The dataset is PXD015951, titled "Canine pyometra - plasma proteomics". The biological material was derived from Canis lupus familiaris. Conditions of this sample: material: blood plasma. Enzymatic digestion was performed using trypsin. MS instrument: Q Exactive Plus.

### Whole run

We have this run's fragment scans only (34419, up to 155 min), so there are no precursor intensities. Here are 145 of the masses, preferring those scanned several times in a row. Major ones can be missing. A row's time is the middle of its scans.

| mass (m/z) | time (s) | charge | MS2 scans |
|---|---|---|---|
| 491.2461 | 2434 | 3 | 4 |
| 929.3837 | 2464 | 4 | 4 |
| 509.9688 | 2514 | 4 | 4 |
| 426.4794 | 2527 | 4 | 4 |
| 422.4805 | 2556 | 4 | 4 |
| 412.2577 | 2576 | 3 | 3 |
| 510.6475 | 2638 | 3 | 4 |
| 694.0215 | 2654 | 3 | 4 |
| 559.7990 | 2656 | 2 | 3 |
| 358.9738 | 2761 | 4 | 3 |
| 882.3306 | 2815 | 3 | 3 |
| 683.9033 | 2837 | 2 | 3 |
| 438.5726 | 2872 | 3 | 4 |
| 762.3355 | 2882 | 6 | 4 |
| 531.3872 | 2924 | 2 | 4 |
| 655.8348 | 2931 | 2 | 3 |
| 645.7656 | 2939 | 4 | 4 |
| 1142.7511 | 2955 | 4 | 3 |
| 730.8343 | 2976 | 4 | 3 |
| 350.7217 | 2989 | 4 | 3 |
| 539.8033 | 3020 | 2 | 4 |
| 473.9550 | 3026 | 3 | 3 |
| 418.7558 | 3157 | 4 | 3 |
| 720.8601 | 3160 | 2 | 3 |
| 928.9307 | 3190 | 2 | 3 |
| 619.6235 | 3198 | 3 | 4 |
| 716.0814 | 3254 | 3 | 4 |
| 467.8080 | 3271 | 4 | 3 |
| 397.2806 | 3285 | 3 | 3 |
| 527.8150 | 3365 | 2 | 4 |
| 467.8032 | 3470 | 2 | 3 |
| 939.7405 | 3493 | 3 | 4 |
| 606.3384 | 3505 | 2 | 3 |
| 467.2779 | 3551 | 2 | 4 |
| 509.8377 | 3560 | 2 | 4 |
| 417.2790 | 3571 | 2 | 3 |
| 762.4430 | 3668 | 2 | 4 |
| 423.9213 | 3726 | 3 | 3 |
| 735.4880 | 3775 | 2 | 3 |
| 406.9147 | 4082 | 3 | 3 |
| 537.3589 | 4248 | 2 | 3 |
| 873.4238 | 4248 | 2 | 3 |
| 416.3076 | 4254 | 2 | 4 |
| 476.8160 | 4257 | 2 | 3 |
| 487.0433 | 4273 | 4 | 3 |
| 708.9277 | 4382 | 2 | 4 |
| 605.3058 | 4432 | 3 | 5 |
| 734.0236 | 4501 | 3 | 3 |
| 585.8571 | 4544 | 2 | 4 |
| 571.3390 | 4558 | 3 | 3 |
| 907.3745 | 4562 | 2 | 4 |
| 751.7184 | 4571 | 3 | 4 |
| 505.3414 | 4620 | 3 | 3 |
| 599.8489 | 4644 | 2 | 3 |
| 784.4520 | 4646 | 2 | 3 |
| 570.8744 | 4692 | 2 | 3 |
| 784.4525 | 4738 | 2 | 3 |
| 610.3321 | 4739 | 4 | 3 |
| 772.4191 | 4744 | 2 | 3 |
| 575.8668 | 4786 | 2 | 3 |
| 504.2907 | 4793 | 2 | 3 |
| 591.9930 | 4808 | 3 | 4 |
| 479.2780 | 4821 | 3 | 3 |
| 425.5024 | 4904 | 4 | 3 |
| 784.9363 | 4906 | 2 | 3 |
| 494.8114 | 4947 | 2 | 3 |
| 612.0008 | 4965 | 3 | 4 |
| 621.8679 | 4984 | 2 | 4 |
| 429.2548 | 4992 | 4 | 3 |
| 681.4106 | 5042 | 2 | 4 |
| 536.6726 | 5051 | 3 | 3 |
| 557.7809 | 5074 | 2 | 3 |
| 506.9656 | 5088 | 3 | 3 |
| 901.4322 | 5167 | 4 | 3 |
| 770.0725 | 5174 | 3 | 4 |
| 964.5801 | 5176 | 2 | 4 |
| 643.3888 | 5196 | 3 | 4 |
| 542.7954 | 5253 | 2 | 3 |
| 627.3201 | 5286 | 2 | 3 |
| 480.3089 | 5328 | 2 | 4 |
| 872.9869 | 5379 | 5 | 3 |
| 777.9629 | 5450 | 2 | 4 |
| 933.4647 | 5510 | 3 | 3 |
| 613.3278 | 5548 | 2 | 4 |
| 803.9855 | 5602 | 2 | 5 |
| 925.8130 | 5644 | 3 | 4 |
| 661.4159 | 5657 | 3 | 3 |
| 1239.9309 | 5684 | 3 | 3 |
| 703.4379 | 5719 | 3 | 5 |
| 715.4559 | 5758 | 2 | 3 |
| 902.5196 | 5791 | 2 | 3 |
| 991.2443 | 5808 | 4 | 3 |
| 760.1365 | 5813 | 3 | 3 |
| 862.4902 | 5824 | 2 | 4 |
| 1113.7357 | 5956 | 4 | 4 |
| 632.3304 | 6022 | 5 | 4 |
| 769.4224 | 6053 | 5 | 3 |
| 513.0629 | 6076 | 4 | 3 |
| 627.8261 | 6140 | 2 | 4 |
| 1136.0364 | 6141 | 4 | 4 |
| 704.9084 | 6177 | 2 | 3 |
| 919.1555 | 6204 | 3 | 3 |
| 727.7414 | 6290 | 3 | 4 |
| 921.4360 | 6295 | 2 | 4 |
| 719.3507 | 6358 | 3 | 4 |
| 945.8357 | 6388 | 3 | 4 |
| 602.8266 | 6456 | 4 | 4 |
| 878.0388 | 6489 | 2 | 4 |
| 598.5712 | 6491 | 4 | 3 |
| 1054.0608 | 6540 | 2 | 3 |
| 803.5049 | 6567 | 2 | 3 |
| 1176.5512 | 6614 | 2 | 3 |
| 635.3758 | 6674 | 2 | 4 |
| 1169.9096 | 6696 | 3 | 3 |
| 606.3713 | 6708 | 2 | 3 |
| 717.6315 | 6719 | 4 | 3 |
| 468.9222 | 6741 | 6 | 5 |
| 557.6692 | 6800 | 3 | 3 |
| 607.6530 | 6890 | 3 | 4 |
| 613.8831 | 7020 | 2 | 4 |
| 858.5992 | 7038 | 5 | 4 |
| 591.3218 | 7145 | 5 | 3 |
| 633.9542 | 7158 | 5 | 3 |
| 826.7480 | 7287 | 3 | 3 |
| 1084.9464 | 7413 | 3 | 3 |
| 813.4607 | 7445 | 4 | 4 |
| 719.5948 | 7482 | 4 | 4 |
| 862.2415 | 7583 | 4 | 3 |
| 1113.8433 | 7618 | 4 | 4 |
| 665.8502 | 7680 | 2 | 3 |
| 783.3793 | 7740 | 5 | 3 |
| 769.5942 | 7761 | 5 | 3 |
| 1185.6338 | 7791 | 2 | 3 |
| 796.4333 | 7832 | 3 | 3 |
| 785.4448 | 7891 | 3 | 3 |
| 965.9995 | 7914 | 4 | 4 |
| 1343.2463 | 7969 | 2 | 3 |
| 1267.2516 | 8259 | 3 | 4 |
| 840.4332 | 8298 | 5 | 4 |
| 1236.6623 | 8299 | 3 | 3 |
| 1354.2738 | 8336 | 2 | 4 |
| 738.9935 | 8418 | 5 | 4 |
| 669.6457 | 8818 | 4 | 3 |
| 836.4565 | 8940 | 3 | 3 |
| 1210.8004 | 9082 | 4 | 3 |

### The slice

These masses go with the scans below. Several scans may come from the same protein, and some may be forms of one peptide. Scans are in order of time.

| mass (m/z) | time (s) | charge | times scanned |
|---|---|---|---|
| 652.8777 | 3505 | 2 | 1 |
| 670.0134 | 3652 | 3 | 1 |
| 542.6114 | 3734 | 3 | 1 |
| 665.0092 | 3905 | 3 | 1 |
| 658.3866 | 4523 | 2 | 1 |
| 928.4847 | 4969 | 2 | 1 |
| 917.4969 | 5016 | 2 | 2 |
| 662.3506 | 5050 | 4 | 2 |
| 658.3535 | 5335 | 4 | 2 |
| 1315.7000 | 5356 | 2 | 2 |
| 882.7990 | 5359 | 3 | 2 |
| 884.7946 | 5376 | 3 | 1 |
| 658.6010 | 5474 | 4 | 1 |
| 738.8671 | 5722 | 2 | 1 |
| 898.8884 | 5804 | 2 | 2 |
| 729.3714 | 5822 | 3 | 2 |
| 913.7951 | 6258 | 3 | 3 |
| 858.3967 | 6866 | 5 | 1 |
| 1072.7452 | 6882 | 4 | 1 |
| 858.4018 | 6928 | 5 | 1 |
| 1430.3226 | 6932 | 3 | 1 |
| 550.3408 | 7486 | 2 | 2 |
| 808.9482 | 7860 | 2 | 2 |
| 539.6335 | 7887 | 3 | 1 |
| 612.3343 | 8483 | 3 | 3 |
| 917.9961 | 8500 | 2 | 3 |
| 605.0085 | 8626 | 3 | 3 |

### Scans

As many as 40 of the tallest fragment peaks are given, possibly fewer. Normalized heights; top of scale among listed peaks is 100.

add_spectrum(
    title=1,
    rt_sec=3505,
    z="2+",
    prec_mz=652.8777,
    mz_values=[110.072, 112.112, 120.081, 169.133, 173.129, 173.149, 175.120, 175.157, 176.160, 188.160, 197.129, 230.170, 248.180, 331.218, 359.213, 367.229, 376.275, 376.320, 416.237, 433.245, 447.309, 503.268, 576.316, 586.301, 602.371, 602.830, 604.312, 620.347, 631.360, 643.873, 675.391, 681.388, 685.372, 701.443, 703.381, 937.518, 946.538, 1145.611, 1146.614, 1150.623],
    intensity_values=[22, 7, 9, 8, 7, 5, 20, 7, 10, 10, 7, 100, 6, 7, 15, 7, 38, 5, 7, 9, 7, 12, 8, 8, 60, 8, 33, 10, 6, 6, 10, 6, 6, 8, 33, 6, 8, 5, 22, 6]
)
Suggested sequence: (tmt)-EGSTVPEK(tmt) 0.99
What each peak is: internal VP-CO 169.133 | internal VP 197.129 | tag ion 230.170 | a1+ 331.218 | b1+ 359.213 | y1+ 376.275 | b2+ 416.237 | b3+ 503.268 | a4+ 576.316 | b4-H2O+ 586.301 | y3+ 602.371 | b4+ 604.312 | precursor-H2O++ 643.873 | a5+ 675.391 | b5-H2O+ 685.372 | y4+ 701.443 | b5+ 703.381 | y7+ 946.538

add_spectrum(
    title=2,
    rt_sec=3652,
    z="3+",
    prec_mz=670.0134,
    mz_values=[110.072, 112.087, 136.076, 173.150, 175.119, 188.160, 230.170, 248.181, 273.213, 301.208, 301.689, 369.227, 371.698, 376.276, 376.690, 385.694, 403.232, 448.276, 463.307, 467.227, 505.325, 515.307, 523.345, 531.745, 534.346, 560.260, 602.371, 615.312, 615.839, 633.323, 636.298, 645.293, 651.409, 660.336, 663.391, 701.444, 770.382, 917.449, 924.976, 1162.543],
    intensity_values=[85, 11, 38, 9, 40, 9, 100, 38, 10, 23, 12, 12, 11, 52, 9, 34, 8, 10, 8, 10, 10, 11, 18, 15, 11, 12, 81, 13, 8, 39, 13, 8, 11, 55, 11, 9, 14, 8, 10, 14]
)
Suggested sequence: no confident match

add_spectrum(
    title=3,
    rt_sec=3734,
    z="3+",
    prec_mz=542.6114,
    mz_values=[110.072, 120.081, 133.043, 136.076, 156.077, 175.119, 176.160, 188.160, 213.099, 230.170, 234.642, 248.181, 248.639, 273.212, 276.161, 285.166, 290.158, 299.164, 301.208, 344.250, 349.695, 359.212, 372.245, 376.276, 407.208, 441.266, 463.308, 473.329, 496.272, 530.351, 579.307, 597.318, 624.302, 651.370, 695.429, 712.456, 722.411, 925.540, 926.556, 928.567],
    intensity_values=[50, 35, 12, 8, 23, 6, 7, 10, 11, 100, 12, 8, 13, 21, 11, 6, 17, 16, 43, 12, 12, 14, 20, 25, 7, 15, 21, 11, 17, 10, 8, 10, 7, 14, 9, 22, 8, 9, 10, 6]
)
Suggested sequence: (tmt)-EHTFC(cam)AGMSK(tmt) 0.99
What each peak is: H immonium 110.072 | F immonium 120.081 | C(cam) immonium 133.043 | tag ion 230.170 | b2++ 248.639 | b3-H2O++ 290.158 | b3++ 299.164 | b1+ 359.212 | y1+ 376.276 | y2+ 463.308 | b2+ 496.272 | b3-H2O+ 579.307 | b3+ 597.318 | y4+ 651.370 | y5+ 722.411

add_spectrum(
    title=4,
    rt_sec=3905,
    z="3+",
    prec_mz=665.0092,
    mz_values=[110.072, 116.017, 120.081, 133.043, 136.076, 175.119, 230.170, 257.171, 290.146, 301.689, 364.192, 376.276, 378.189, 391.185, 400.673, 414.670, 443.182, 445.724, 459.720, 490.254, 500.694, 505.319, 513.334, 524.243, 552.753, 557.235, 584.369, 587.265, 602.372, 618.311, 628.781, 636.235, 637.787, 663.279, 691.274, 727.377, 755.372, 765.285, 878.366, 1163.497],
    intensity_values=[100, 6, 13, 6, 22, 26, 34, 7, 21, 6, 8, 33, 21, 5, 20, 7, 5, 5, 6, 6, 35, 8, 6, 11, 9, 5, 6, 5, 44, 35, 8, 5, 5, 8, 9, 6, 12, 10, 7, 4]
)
Suggested sequence: (tmt)-C(cam)VQ(deam)HYEGSTVPEK(tmt) 0.55
What each peak is: H immonium 110.072 | C(cam) immonium 133.043 | Y immonium 136.076 | tag ion 230.170 | y3++ 301.689 | y1+ 376.276 | b4++ 378.189 | b5++ 459.720 | y2+ 505.319 | b6++ 524.243 | b7++ 552.753 | b8-H2O++ 587.265 | y3+ 602.372 | b3+ 618.311 | b9-H2O++ 637.787 | a4+ 727.377 | b4+ 755.372

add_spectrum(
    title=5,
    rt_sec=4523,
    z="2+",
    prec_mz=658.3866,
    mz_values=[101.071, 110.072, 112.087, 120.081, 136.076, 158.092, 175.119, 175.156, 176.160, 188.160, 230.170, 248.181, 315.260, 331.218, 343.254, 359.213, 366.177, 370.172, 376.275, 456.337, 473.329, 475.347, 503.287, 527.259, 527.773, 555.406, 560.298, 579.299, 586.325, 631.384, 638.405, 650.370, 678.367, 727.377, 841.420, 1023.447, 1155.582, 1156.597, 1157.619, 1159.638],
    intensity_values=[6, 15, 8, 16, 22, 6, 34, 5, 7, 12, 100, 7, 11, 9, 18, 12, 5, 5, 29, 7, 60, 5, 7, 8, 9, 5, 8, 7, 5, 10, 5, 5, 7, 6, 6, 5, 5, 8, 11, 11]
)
Suggested sequence: (tmt)-EYGVYVK(tmt) 0.98
What each peak is: Y immonium 136.076 | tag ion 230.170 | a1+ 331.218 | b1+ 359.213 | y1+ 376.275 | y2+ 475.347 | b3+ 579.299 | y3+ 638.405 | a4+ 650.370 | b4+ 678.367

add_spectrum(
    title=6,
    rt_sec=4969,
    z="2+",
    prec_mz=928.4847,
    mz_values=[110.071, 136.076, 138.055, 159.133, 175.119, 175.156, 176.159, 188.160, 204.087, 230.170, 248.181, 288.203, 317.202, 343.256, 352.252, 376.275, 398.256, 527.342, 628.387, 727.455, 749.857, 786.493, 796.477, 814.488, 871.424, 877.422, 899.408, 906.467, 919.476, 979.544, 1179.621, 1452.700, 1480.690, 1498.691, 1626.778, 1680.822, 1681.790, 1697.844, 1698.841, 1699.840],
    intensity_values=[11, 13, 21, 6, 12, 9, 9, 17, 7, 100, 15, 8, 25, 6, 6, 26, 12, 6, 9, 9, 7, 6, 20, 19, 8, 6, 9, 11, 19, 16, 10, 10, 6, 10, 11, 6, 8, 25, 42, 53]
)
Suggested sequence: (tmt)-SC(cam)TVAEYGVYVK(tmt) with a sodium ion in place of a proton (+21.982 Da) (unlocalised) 0.40
What each peak is: Y immonium 136.076 | tag ion 230.170 | b1+ 317.202 | y1+ 376.275 | b6+ 899.408 | precursor-H2O++ 919.476 | y8+ 1179.621 | a11+ 1452.700 | b11+ 1480.690

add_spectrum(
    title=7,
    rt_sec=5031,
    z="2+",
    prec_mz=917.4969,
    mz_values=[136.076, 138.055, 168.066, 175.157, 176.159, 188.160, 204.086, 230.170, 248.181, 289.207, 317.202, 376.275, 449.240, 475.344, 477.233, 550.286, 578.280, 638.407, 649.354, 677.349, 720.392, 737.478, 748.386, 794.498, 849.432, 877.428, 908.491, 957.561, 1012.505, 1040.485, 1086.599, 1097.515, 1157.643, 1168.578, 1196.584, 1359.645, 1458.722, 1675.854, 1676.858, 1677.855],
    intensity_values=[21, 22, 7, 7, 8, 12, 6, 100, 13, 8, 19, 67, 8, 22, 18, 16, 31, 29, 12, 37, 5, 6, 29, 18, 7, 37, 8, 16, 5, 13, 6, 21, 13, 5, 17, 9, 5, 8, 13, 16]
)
Compared with scan 5, this peptide measures about 518.22 Da heavier. Shared peaks include that scan's y1+, y2+ and y3+. Shifted by that mass: scan 5's b1+ to 877.428 (b6+ here), b3+ to 1097.515 (b8+ here), b4+ to 1196.584 (b9+ here).
Suggested sequence: (tmt)-SC(cam)TVAEYGVYVK(tmt) 0.99
What each peak is: Y immonium 136.076 | tag ion 230.170 | a1+ 289.207 | b1+ 317.202 | y1+ 376.275 | a2+ 449.240 | y2+ 475.344 | b2+ 477.233 | a3+ 550.286 | b3+ 578.280 | y3+ 638.407 | a4+ 649.354 | b4+ 677.349 | a5+ 720.392 | y4+ 737.478 | b5+ 748.386 | y5+ 794.498 | a6+ 849.432 | b6+ 877.428 | precursor-H2O++ 908.491 | y6+ 957.561 | b7+ 1040.485 | y7+ 1086.599 | b8+ 1097.515 | y8+ 1157.643 | b9+ 1196.584 | b10+ 1359.645 | b11+ 1458.722

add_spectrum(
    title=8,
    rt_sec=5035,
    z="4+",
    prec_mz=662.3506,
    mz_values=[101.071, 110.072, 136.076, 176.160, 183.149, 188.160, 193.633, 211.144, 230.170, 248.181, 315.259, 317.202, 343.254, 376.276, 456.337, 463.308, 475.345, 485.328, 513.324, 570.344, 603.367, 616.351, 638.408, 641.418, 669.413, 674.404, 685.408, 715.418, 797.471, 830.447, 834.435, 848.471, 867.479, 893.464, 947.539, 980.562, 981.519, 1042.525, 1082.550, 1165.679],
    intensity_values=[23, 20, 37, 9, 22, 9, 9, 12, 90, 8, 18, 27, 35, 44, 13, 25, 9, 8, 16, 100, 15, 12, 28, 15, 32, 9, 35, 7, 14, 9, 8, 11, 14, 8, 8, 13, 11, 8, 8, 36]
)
Suggested sequence: (tmt)-SPVGVQPILNEHTFC(cam)AGM(ox)SK(tmt) 0.90
What each peak is: Q immonium 101.071 | H immonium 110.072 | tag ion 230.170 | b1+ 317.202 | y1+ 376.276 | y2+ 463.308 | a3+ 485.328 | b3+ 513.324 | b4+ 570.344 | y4-CH4SO+ 603.367 | a5+ 641.418 | b5+ 669.413 | y5-CH4SO+ 674.404 | b6+ 797.471 | y6-CH4SO+ 834.435 | y8-CH4SO+ 1082.550
Likely co-fragmented peptide: (tmt)-LINDYVK(tmt)/2 at m/z 661.91, with b2+ 456.337 | y2+ 475.345 | y3+ 638.408 | b4+ 685.408 | b5+ 848.471 | y5+ 867.479 | b6+ 947.539 | y6+ 980.562

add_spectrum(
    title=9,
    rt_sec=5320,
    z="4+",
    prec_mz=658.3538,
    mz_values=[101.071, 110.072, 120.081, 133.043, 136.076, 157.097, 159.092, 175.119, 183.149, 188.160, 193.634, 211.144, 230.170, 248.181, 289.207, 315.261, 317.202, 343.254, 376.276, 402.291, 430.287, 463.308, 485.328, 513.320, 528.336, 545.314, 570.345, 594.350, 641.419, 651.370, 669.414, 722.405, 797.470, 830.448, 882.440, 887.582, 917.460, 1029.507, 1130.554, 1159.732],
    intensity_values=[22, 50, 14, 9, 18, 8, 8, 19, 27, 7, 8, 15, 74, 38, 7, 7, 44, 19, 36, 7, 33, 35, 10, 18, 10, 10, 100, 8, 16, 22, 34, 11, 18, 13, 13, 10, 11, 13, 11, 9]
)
Relative to scan 8, this peptide measures about 15.99 Da lighter. Recurring here: that scan's b1+, b3+, b4+, b5+, b6+, y1+ and y2+.
Suggested sequence: (tmt)-SPVGVQPILNEHTFC(cam)AGMSK(tmt) 0.99
What each peak is: Q immonium 101.071 | H immonium 110.072 | F immonium 120.081 | C(cam) immonium 133.043 | internal VG 157.097 | internal PI-CO 183.149 | internal PI 211.144 | tag ion 230.170 | a1+ 289.207 | b1+ 317.202 | y1+ 376.276 | y2+ 463.308 | a3+ 485.328 | b3+ 513.320 | b4+ 570.345 | y3+ 594.350 | a5+ 641.419 | y4+ 651.370 | b5+ 669.414 | y5+ 722.405 | b6+ 797.470 | y6+ 882.440 | y14++ 917.460 | y7+ 1029.507 | y8+ 1130.554

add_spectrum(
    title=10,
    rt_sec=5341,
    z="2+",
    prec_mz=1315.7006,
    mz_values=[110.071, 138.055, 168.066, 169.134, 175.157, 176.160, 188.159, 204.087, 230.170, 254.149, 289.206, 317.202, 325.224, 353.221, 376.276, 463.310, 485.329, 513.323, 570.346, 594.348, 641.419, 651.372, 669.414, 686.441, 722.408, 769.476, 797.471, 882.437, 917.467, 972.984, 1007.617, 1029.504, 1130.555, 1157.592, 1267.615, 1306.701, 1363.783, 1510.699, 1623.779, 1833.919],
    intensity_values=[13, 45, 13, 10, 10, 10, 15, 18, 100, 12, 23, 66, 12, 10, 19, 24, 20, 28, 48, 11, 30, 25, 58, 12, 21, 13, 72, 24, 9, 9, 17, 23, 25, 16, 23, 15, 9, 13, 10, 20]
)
Same neutral mass as scan 9, at another charge and at about the same time. Shared peaks include scan 9's y2+, y3+, y4+, y5+, y6+, y7+, y8+ and y14++.
Suggested sequence: (tmt)-SPVGVQPILNEHTFC(cam)AGMSK(tmt) 0.99
What each peak is: H immonium 110.071 | tag ion 230.170 | internal PVG 254.149 | a1+ 289.206 | b1+ 317.202 | internal PVGV 353.221 | y1+ 376.276 | y2+ 463.310 | a3+ 485.329 | b3+ 513.323 | b4+ 570.346 | y3+ 594.348 | a5+ 641.419 | y4+ 651.372 | b5+ 669.414 | y5+ 722.408 | a6+ 769.476 | b6+ 797.471 | y6+ 882.437 | y14++ 917.467 | y15-NH3++ 972.984 | b8+ 1007.617 | y7+ 1029.504 | y8+ 1130.555 | y19++ 1157.592 | y9+ 1267.615 | precursor-H2O++ 1306.701 | b11+ 1363.783 | y11+ 1510.699 | y12+ 1623.779 | y14+ 1833.919

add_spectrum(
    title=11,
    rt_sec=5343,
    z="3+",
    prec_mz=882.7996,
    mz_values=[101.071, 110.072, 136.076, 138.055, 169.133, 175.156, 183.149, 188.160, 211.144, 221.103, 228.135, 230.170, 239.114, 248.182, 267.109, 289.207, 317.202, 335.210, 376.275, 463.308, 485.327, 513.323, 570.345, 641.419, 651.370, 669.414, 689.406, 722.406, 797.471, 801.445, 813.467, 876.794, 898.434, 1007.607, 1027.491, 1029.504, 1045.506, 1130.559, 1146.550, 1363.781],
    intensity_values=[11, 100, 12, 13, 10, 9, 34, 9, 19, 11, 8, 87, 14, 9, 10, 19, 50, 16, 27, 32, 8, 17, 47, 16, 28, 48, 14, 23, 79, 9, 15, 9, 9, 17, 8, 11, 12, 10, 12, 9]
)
Same neutral mass as scan 8, at another charge, but 5 min later. Shared peaks include scan 8's b1+, b3+, b4+, b5+, b6+, y1+ and y2+.
Suggested sequence: (tmt)-SPVGVQPILNEHTFC(cam)AGM(ox)SK(tmt) 0.90; else (tmt)-SPVGVQPILNEH(ox)TFC(cam)AGMSK(tmt) 0.05
The site of the modification is ambiguous.
What each peak is for the first candidate: Q immonium 101.071 | H immonium 110.072 | internal PI-CO 183.149 | internal PI 211.144 | internal HT-H2O 221.103 | internal VQ 228.135 | tag ion 230.170 | internal HT 239.114 | internal EH 267.109 | a1+ 289.207 | b1+ 317.202 | y1+ 376.275 | y2+ 463.308 | a3+ 485.327 | b3+ 513.323 | b4+ 570.345 | a5+ 641.419 | b5+ 669.414 | b6+ 797.471 | b13++ 801.445 | precursor-H2O+++ 876.794 | y6+ 898.434 | b8+ 1007.607 | y7-H2O+ 1027.491 | y7+ 1045.506 | y8+ 1146.550 | b11+ 1363.781

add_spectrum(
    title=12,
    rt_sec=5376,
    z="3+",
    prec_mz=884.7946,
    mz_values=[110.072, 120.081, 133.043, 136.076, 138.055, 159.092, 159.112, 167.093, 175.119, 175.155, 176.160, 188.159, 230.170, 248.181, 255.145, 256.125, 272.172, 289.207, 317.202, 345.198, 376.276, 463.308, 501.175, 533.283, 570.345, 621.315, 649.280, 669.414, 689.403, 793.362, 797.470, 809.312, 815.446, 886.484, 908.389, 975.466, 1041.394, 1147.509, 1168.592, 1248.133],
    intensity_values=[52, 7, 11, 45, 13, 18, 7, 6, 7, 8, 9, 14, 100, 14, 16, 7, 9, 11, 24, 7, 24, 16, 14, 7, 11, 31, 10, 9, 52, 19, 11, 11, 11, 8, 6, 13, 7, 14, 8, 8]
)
Suggested sequence: (tmt)-SPVGVQPILNEHTFC(cam)AGMSK(tmt) with a sodium ion in place of a proton (+21.982 Da); the site is not settled 0.40
What each peak is: H immonium 110.072 | F immonium 120.081 | C(cam) immonium 133.043 | tag ion 230.170 | a1+ 289.207 | b1+ 317.202 | y1+ 376.276 | y2+ 463.308 | b4+ 570.345 | b5+ 669.414 | b6+ 797.470 | y19++ 1168.592

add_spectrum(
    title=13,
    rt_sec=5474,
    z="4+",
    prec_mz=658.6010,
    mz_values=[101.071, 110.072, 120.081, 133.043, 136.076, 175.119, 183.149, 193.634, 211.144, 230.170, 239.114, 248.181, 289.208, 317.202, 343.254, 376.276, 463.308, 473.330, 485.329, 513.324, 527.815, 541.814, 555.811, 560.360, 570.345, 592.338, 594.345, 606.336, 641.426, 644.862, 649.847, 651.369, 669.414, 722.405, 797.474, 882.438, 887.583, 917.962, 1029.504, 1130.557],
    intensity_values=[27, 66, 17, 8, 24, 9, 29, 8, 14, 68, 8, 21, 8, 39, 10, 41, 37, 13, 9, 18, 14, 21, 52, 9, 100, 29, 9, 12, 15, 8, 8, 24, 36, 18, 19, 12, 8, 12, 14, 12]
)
Relative to scan 10, the neutral mass is about 0.99 Da heavier. Shared peaks include that scan's y1+, y2+, y3+, y4+, y5+, y6+, y7+ and y8+. Moved by the same mass, divided by the ion's charge: scan 10's y14++ to 917.962.
Suggested sequence: (tmt)-SPVGVQPILN(deam)EHTFC(cam)AGMSK(tmt) 0.55; else (tmt)-SPVGVQPILNEHTFC(cam)AGMSK(tmt) at M+1 0.35
Deamidation and a 13C precursor both add about 1 Da.
What each peak is for the first candidate: Q immonium 101.071 | H immonium 110.072 | F immonium 120.081 | C(cam) immonium 133.043 | internal PI-CO 183.149 | internal PI 211.144 | tag ion 230.170 | internal HT 239.114 | a1+ 289.208 | b1+ 317.202 | y1+ 376.276 | y2+ 463.308 | a3+ 485.329 | b3+ 513.324 | b4+ 570.345 | y3+ 594.345 | y4+ 651.369 | b5+ 669.414 | y5+ 722.405 | b6+ 797.474 | y6+ 882.438 | y14++ 917.962 | y7+ 1029.504 | y8+ 1130.557

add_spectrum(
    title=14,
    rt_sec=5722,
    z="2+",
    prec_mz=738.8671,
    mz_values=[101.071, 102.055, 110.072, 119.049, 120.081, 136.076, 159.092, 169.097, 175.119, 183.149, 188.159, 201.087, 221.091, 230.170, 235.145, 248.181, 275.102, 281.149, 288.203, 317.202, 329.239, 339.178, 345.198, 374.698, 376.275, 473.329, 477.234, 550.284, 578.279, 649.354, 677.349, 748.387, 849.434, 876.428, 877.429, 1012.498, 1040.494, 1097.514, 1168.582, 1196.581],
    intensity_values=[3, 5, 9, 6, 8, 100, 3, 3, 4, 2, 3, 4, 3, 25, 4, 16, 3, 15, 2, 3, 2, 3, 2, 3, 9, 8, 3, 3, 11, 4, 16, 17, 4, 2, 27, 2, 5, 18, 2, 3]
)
Relative to scan 7, this peptide measures about 357.26 Da lighter. Shared peaks include scan 7's b2+, b3+, b4+, b5+, b6+, b7+, b8+ and b9+. Shifted by that mass: that scan's y3+ to 281.149 (y2+ here).
Suggested sequence: (tmt)-SC(cam)TVAEYGVYV 0.99
What each peak is: E immonium 102.055 | Y immonium 136.076 | internal AE 201.087 | internal YG 221.091 | tag ion 230.170 | y2+ 281.149 | b1+ 317.202 | b2+ 477.234 | a3+ 550.284 | b3+ 578.279 | a4+ 649.354 | b4+ 677.349 | b5+ 748.387 | a6+ 849.434 | b6+ 877.429 | a7+ 1012.498 | b7+ 1040.494 | b8+ 1097.514 | a9+ 1168.582 | b9+ 1196.581

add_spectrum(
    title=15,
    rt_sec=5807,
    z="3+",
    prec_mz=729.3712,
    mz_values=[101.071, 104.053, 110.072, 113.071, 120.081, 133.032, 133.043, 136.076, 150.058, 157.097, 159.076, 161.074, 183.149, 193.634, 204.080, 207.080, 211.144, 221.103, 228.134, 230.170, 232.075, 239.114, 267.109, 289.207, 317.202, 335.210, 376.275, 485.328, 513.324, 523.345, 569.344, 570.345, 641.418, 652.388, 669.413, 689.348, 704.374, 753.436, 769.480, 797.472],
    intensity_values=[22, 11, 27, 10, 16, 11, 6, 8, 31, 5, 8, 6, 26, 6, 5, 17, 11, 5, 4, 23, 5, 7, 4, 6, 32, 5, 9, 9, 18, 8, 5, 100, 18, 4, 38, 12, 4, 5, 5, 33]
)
Compared with scan 9, this peptide measures about 444.29 Da lighter. The peaks in common include that scan's b1+, b3+, b4+, b5+ and b6+. Shifted by that mass: scan 9's y3+ to 150.058 (y1+ here), y4+ to 207.080 (y2+ here).
Suggested sequence: (tmt)-SPVGVQPILNEHTFC(cam)AGM 0.90
What each peak is: Q immonium 101.071 | M immonium 104.053 | H immonium 110.072 | F immonium 120.081 | C(cam) immonium 133.043 | y1+ 150.058 | internal VG 157.097 | internal PI-CO 183.149 | internal C(cam)A-CO 204.080 | y2+ 207.080 | internal PI 211.144 | internal HT-H2O 221.103 | internal VQ 228.134 | tag ion 230.170 | internal C(cam)A 232.075 | internal HT 239.114 | internal EH 267.109 | a1+ 289.207 | b1+ 317.202 | a3+ 485.328 | b3+ 513.324 | b4+ 570.345 | a5+ 641.418 | b5+ 669.413 | internal PILNEH 704.374 | a6+ 769.480 | b6+ 797.472

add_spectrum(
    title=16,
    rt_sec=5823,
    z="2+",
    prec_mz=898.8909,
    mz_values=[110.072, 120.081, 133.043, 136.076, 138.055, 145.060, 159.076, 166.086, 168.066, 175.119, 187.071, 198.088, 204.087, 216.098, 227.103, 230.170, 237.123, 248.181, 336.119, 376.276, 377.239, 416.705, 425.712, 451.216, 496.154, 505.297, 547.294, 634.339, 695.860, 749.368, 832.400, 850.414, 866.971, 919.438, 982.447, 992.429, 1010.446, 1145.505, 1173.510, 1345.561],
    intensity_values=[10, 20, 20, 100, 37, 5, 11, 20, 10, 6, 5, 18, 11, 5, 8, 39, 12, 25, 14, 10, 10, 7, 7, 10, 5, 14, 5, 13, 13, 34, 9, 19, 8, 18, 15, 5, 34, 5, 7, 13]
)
Suggested sequence: (tmt)-FQEDTC(cam)YGDAGSAF 0.99
What each peak is: F immonium 120.081 | C(cam) immonium 133.043 | Y immonium 136.076 | internal GS 145.060 | internal SA 159.076 | y1+ 166.086 | internal DA 187.071 | internal AGS-H2O 198.088 | internal AGS 216.098 | tag ion 230.170 | y2+ 237.123 | internal YGD 336.119 | b1+ 377.239 | b2+ 505.297 | b3+ 634.339 | b4+ 749.368 | b5-H2O+ 832.400 | b5+ 850.414 | a6+ 982.447 | b6-H2O+ 992.429 | b6+ 1010.446 | b7+ 1173.510 | b9+ 1345.561

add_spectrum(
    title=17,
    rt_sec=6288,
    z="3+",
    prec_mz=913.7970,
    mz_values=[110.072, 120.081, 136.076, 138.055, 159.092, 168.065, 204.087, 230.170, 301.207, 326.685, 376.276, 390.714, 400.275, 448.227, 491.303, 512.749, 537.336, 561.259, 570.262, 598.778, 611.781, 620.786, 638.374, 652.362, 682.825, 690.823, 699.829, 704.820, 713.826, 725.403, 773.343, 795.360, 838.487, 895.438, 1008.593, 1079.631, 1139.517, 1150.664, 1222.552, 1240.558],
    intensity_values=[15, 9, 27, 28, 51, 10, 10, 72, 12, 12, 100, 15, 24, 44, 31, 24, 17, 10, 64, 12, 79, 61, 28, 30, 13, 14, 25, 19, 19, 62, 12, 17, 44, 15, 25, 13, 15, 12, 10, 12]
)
Suggested sequence: (tmt)-AVHDQDEDTWYAAGILSFDK(tmt) 0.99
What each peak is: H immonium 110.072 | F immonium 120.081 | Y immonium 136.076 | W immonium 159.092 | tag ion 230.170 | b1+ 301.207 | b4++ 326.685 | y1+ 376.276 | b5++ 390.714 | b2+ 400.275 | b6++ 448.227 | y2+ 491.303 | b7++ 512.749 | b3+ 537.336 | b8-H2O++ 561.259 | b8++ 570.262 | b9-H2O++ 611.781 | b9++ 620.786 | y3+ 638.374 | b4+ 652.362 | b10-H2O++ 704.820 | b10++ 713.826 | y4+ 725.403 | b11++ 795.360 | y5+ 838.487 | y7+ 1008.593 | y8+ 1079.631 | b8+ 1139.517 | y9+ 1150.664 | b9-H2O+ 1222.552 | b9+ 1240.558

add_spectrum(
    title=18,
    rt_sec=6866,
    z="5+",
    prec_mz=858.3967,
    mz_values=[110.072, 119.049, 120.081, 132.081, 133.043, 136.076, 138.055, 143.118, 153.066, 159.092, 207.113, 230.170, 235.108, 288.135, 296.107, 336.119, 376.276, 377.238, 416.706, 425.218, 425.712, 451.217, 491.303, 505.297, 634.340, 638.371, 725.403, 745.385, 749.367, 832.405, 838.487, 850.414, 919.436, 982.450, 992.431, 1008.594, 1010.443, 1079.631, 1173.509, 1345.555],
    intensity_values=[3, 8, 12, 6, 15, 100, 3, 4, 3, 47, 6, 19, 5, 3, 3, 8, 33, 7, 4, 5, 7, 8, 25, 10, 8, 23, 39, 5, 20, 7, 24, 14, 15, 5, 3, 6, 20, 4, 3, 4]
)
Against scan 17, the neutral mass is about 1548.58 Da heavier. Recurring here: scan 17's y1+, y2+, y3+, y4+, y5+, y7+ and y8+.
Suggested sequence: (tmt)-FQEDTC(cam)YGDAGSAFAVHDQDEDTWYAAGILSFDK(tmt) 0.90
What each peak is: H immonium 110.072 | F immonium 120.081 | C(cam) immonium 133.043 | Y immonium 136.076 | W immonium 159.092 | internal YA-CO 207.113 | tag ion 230.170 | internal YA 235.108 | internal TW 288.135 | internal YGD 336.119 | y1+ 376.276 | b1+ 377.238 | y2+ 491.303 | b2+ 505.297 | b3+ 634.340 | y3+ 638.371 | y4+ 725.403 | b4+ 749.367 | b5-H2O+ 832.405 | y5+ 838.487 | b5+ 850.414 | a6+ 982.450 | b6-H2O+ 992.431 | y7+ 1008.594 | b6+ 1010.443 | y8+ 1079.631 | b7+ 1173.509 | b9+ 1345.555

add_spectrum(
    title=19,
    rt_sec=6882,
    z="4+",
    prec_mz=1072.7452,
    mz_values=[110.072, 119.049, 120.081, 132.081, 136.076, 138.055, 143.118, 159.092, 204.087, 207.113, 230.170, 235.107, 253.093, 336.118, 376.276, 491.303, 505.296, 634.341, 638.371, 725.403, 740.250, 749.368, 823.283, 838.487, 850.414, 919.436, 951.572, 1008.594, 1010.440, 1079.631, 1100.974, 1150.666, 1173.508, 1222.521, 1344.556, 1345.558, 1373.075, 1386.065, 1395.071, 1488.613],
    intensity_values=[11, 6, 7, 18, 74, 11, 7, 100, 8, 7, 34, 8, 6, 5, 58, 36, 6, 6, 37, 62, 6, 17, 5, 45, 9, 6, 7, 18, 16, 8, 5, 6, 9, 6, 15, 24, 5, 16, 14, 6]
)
The same neutral mass as scan 18, at another charge and at about the same time. Recurring here: scan 18's b9+, y1+, y2+, y3+, y4+, y5+, y7+ and y8+.
Suggested sequence: (tmt)-FQEDTC(cam)YGDAGSAFAVHDQDEDTWYAAGILSFDK(tmt) 0.99
What each peak is: H immonium 110.072 | F immonium 120.081 | Y immonium 136.076 | W immonium 159.092 | internal YA-CO 207.113 | tag ion 230.170 | internal YA 235.107 | internal HD 253.093 | internal YGD 336.118 | y1+ 376.276 | y2+ 491.303 | b2+ 505.296 | b3+ 634.341 | y3+ 638.371 | y4+ 725.403 | b4+ 749.368 | y5+ 838.487 | b5+ 850.414 | y6+ 951.572 | y7+ 1008.594 | b6+ 1010.440 | y8+ 1079.631 | b18++ 1100.974 | y9+ 1150.666 | b7+ 1173.508 | b20++ 1222.521 | b22++ 1344.556 | b9+ 1345.558 | b23-H2O++ 1386.065 | b23++ 1395.071

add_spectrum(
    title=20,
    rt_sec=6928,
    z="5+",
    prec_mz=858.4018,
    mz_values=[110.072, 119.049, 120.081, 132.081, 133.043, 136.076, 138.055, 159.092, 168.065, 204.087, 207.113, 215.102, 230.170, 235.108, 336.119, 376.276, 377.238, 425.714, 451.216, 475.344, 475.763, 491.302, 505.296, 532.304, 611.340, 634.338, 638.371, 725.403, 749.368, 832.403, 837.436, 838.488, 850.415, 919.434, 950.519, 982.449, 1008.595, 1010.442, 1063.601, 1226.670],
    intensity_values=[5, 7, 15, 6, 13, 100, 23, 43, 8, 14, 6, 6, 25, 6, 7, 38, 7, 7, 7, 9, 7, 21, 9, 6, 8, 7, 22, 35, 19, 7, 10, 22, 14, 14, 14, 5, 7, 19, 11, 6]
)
The same neutral mass as scan 19, in a different charge state. The peaks in common include scan 19's b5+, b6+, y1+, y2+, y3+, y4+, y5+ and y7+.
Suggested sequence: (tmt)-FQEDTC(cam)YGDAGSAFAVHDQDEDTWYAAGILSFDK(tmt) 0.90
What each peak is: H immonium 110.072 | F immonium 120.081 | C(cam) immonium 133.043 | Y immonium 136.076 | W immonium 159.092 | internal YA-CO 207.113 | tag ion 230.170 | internal YA 235.108 | internal YGD 336.119 | y1+ 376.276 | b1+ 377.238 | y2+ 491.302 | b2+ 505.296 | b3+ 634.338 | y3+ 638.371 | y4+ 725.403 | b4+ 749.368 | b5-H2O+ 832.403 | y5+ 838.488 | b5+ 850.415 | a6+ 982.449 | y7+ 1008.595 | b6+ 1010.442

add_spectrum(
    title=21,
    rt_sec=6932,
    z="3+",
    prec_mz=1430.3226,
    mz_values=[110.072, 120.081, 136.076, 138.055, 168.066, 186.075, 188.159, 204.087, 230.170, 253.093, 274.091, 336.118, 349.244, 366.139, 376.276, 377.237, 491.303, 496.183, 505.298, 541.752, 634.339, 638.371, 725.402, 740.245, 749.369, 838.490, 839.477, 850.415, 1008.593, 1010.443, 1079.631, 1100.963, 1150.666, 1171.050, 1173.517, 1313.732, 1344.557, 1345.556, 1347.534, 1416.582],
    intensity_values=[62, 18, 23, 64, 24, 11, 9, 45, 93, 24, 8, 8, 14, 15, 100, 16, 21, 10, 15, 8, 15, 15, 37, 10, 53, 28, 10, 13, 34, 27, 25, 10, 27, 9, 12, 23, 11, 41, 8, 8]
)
Suggested sequence: (tmt)-FQEDTC(cam)YGDAGSAFAVHDQDEDTWYAAGILSFDK(tmt) at M+1 0.85
What each peak is: H immonium 110.072 | F immonium 120.081 | Y immonium 136.076 | tag ion 230.170 | internal HD 253.093 | internal YGD 336.118 | a1+ 349.244 | y1+ 376.276 | b1+ 377.237 | y2+ 491.303 | b2+ 505.298 | b3+ 634.339 | y3+ 638.371 | y4+ 725.402 | b4+ 749.369 | y5+ 838.490 | b5+ 850.415 | y7+ 1008.593 | b6+ 1010.443 | y8+ 1079.631 | y9+ 1150.666 | b7+ 1173.517 | y10+ 1313.732 | b22++ 1344.557 | b9+ 1345.556 | b10+ 1416.582

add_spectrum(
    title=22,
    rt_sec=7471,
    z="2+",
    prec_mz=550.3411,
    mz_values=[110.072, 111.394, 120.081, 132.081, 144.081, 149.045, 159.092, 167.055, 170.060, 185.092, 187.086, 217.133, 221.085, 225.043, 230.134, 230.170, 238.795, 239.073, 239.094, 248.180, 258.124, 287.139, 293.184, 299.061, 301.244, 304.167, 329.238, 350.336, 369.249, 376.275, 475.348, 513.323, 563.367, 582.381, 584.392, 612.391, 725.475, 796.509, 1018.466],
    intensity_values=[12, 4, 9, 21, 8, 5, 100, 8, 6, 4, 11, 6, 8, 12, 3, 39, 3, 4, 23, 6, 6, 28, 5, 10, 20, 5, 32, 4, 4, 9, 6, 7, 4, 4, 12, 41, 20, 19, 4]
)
Suggested sequence: (tmt)-VPSVLAWV 0.98
What each peak is: W immonium 159.092 | internal PS 185.092 | tag ion 230.170 | internal AW 258.124 | a1+ 301.244 | y2+ 304.167 | b1+ 329.238 | b3+ 513.323 | a4+ 584.392 | b4+ 612.391 | b5+ 725.475 | b6+ 796.509

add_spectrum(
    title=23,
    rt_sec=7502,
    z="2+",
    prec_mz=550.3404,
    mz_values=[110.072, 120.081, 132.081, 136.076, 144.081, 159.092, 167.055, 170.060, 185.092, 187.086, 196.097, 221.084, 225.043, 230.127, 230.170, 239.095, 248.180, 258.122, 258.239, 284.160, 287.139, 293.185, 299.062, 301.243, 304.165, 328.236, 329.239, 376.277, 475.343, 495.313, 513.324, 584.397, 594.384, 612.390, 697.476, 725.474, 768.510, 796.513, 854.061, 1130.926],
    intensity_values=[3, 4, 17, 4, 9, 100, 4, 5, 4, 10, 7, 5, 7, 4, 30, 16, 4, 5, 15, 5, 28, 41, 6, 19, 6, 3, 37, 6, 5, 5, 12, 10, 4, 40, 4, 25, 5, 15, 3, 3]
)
The same precursor as scan 22. The peaks in common include scan 22's b1+, b3+, b4+, b5+, b6+ and y2+.
Suggested sequence: (tmt)-VPSVLAWV 0.98
What each peak is: W immonium 159.092 | internal PS 185.092 | internal AW-CO 230.127 | tag ion 230.170 | internal AW 258.122 | internal PSV 284.160 | a1+ 301.243 | y2+ 304.165 | b1+ 329.239 | b3-H2O+ 495.313 | b3+ 513.324 | a4+ 584.397 | b4-H2O+ 594.384 | b4+ 612.390 | a5+ 697.476 | b5+ 725.474 | b6+ 796.513

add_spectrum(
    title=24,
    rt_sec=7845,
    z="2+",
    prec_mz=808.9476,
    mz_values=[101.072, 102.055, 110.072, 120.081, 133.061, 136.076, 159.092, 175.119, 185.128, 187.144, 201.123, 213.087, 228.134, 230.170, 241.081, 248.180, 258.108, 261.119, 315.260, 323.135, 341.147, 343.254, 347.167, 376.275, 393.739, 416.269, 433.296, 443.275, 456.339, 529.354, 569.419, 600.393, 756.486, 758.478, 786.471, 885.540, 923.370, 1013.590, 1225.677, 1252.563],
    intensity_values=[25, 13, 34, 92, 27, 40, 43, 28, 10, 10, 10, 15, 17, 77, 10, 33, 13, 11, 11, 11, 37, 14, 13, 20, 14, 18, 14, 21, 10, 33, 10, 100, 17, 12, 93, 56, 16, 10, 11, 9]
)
Suggested sequence: (tmt)-SVLAWVQETIAGN 0.99
What each peak is: Q immonium 101.072 | E immonium 102.055 | y1+ 133.061 | W immonium 159.092 | tag ion 230.170 | y3+ 261.119 | b2+ 416.269 | b3+ 529.354 | b4+ 600.393 | a5+ 758.478 | b5+ 786.471 | b6+ 885.540 | b7+ 1013.590 | b9-H2O+ 1225.677

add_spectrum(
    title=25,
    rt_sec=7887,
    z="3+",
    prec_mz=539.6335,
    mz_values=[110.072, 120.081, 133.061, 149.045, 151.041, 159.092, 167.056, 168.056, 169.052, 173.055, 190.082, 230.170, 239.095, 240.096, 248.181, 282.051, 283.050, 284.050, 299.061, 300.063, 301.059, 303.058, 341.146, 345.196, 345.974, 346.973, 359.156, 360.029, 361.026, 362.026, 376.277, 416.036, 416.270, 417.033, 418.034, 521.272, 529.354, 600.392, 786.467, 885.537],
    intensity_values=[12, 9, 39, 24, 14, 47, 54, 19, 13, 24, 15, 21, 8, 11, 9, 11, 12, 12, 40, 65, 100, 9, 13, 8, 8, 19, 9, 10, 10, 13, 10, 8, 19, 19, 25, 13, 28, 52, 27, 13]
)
The same neutral mass as scan 24, at another charge. Shared peaks include scan 24's b2+, b3+, b4+, b5+, b6+ and y1+.
Suggested sequence: (tmt)-SVLAWVQETIAGN 0.99
What each peak is: y1+ 133.061 | W immonium 159.092 | y2-NH3+ 173.055 | y2+ 190.082 | tag ion 230.170 | internal QET-H2O 341.146 | internal QET 359.156 | b2+ 416.270 | b3+ 529.354 | b4+ 600.392 | b5+ 786.467 | b6+ 885.537

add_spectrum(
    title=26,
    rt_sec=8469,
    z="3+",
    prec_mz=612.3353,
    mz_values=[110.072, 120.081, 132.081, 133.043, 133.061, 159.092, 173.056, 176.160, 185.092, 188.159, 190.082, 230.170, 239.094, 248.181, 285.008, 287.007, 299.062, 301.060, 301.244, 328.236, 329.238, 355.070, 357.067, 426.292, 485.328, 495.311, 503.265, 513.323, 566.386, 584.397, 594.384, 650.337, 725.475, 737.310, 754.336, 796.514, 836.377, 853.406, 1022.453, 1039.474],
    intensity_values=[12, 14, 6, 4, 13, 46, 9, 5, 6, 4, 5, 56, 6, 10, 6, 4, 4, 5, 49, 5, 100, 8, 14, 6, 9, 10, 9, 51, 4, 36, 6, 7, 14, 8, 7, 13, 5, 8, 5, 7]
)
Compared with scan 22, this peptide measures about 735.32 Da heavier. Shared peaks include that scan's b1+, b3+, b5+ and b6+. Moved by the same mass: scan 22's y2+ to 1039.474 (y9+ here).
Suggested sequence: (tmt)-VPSVLAWVQETIAGN + a sodium ion in place of a proton (+21.982 Da) (site open) 0.90
What each peak is: y1+ 133.061 | W immonium 159.092 | y2-NH3+ 173.056 | internal PS 185.092 | y2+ 190.082 | tag ion 230.170 | a1+ 301.244 | b1+ 329.238 | b2+ 426.292 | a3+ 485.328 | b3-H2O+ 495.311 | b3+ 513.323 | b4-H2O+ 594.384 | b5+ 725.475 | y7-NH3+ 737.310 | y7+ 754.336 | b6+ 796.514 | y8-NH3+ 836.377 | y8+ 853.406 | y9-NH3+ 1022.453 | y9+ 1039.474

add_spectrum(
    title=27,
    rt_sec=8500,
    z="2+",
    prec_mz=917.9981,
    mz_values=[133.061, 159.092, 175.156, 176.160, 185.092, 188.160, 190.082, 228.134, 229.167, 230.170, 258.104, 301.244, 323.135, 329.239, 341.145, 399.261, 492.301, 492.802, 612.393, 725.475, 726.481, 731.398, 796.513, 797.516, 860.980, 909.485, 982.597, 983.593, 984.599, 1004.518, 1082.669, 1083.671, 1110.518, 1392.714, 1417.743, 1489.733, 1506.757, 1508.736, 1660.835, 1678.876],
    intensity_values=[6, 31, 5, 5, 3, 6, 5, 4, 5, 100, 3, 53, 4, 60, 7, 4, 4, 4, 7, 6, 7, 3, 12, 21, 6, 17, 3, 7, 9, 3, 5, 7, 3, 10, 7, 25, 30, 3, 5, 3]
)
The same neutral mass as scan 26, at another charge. The peaks in common include scan 26's b1+, b5+, b6+, y1+ and y2+.
Suggested sequence: (tmt)-VPSVLAWVQETIAGN and a sodium ion in place of a proton (+21.982 Da), position not fixed by the fragments 0.90
What each peak is: y1+ 133.061 | W immonium 159.092 | internal PS 185.092 | y2+ 190.082 | internal VQ 228.134 | tag ion 230.170 | a1+ 301.244 | b1+ 329.239 | b4+ 612.393 | b5+ 725.475 | b6+ 796.513 | precursor-NH3++ 909.485 | b7+ 982.597 | y10+ 1110.518 | y14-NH3+ 1489.733 | y14+ 1506.757

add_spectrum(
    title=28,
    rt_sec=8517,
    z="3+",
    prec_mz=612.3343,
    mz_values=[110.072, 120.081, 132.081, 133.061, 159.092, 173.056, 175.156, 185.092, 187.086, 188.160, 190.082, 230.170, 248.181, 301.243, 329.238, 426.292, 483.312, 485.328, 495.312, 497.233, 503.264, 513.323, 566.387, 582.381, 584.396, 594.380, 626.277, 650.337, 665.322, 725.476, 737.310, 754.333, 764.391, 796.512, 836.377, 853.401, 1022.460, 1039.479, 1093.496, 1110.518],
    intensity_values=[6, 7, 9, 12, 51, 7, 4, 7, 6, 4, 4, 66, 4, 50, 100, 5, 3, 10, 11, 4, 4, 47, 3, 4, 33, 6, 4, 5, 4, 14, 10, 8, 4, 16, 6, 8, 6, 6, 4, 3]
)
The same neutral mass as scan 27, at another charge and at about the same time. Shared peaks include that scan's b1+, b5+, b6+, y1+, y2+ and y10+.
Suggested sequence: (tmt)-VPSVLAWVQETIAGN with a sodium ion in place of a proton (+21.982 Da); the site is not settled 0.90
What each peak is: y1+ 133.061 | W immonium 159.092 | y2-NH3+ 173.056 | internal PS 185.092 | y2+ 190.082 | tag ion 230.170 | a1+ 301.243 | b1+ 329.238 | b2+ 426.292 | a3+ 485.328 | b3-H2O+ 495.312 | b3+ 513.323 | b4-H2O+ 594.380 | y6+ 626.277 | b5+ 725.476 | y7-NH3+ 737.310 | y7+ 754.333 | b6+ 796.512 | y8-NH3+ 836.377 | y8+ 853.401 | y9-NH3+ 1022.460 | y9+ 1039.479 | y10-NH3+ 1093.496 | y10+ 1110.518

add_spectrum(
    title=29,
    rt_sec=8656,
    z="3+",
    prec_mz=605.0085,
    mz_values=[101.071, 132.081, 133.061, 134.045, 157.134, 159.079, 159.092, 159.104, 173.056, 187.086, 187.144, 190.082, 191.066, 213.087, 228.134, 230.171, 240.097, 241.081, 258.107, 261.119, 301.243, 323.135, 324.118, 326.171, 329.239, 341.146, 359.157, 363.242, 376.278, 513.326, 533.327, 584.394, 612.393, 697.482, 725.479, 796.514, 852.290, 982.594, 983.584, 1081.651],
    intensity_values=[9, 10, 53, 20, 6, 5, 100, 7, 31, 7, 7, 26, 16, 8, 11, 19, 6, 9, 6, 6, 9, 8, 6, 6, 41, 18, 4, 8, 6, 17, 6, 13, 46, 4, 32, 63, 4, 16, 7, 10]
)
Against scan 28, this peptide measures about 21.98 Da lighter. Shared peaks include that scan's b1+, b3+, b5+, b6+, y1+ and y2+.
Suggested sequence: (tmt)-VPSVLAWVQETIAGN 0.99
What each peak is: Q immonium 101.071 | y1+ 133.061 | W immonium 159.092 | y2-NH3+ 173.056 | y2+ 190.082 | internal VQ 228.134 | tag ion 230.171 | internal QE-H2O 240.097 | internal QE 258.107 | y3+ 261.119 | a1+ 301.243 | b1+ 329.239 | internal QET-H2O 341.146 | internal QET 359.157 | b3+ 513.326 | a4+ 584.394 | b4+ 612.393 | a5+ 697.482 | b5+ 725.479 | b6+ 796.514 | b7+ 982.594

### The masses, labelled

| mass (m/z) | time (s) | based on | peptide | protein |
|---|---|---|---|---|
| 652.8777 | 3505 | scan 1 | (tmt)-EGSTVPEK(tmt) | HP |
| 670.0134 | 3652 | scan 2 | unlabelled | - |
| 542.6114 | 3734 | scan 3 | (tmt)-EHTFC(cam)AGMSK(tmt) | HP |
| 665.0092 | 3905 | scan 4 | (tmt)-C(cam)VQ(deam)HYEGSTVPEK(tmt) (uncertain) | HP, if the peptide is right |
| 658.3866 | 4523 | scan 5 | (tmt)-EYGVYVK(tmt) | HP |
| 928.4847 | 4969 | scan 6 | (tmt)-SC(cam)TVAEYGVYVK(tmt) with a sodium ion in place of a proton (+21.982 Da); the site is not settled (only a guess) | HP, if the peptide is right |
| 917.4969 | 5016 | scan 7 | (tmt)-SC(cam)TVAEYGVYVK(tmt) | HP |
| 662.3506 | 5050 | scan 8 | (tmt)-SPVGVQPILNEHTFC(cam)AGM(ox)SK(tmt) | HP |
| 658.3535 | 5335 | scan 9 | (tmt)-SPVGVQPILNEHTFC(cam)AGMSK(tmt) | HP |
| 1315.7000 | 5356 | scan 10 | (tmt)-SPVGVQPILNEHTFC(cam)AGMSK(tmt) | HP |
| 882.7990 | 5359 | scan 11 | (tmt)-SPVGVQPILNEHTFC(cam)AGM(ox)SK(tmt) (site uncertain) | HP |
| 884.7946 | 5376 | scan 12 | (tmt)-SPVGVQPILNEHTFC(cam)AGMSK(tmt) and a sodium ion in place of a proton (+21.982 Da), position not fixed by the fragments (only a guess) | HP, if the peptide is right |
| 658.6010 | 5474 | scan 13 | (tmt)-SPVGVQPILN(deam)EHTFC(cam)AGMSK(tmt) (uncertain) | HP |
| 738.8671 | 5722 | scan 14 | (tmt)-SC(cam)TVAEYGVYV | HP |
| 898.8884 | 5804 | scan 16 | (tmt)-FQEDTC(cam)YGDAGSAF | HP |
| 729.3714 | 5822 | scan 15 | (tmt)-SPVGVQPILNEHTFC(cam)AGM | HP |
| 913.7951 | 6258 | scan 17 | (tmt)-AVHDQDEDTWYAAGILSFDK(tmt) | HP |
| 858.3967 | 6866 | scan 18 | (tmt)-FQEDTC(cam)YGDAGSAFAVHDQDEDTWYAAGILSFDK(tmt) | HP |
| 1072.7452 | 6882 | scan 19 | (tmt)-FQEDTC(cam)YGDAGSAFAVHDQDEDTWYAAGILSFDK(tmt) | HP |
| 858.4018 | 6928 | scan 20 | (tmt)-FQEDTC(cam)YGDAGSAFAVHDQDEDTWYAAGILSFDK(tmt) | HP |
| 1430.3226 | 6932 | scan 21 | (tmt)-FQEDTC(cam)YGDAGSAFAVHDQDEDTWYAAGILSFDK(tmt) at M+1 | HP |
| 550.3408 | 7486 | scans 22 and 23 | (tmt)-VPSVLAWV | HP |
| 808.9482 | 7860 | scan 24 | (tmt)-SVLAWVQETIAGN | HP |
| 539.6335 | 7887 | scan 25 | (tmt)-SVLAWVQETIAGN | HP |
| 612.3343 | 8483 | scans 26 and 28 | (tmt)-VPSVLAWVQETIAGN with a sodium ion in place of a proton (+21.982 Da) (unlocalised) | HP |
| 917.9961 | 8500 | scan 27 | (tmt)-VPSVLAWVQETIAGN plus a sodium ion in place of a proton (+21.982 Da), site not determined | HP |
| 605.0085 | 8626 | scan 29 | (tmt)-VPSVLAWVQETIAGN | HP |

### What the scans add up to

- Scans 1, 3, 5, 7, 8, 9, 10, 11, 13, 14, 15, 16, 17, 18, 19, 20, 21, 22, 23, 24, 25, 26, 27, 28 and 29: 13 peptides of Haptoglobin (HP, P19006). These scans cover residues 237-244 and 249-329 of its 329 residues. Scans 4, 6 and 12 may belong here too.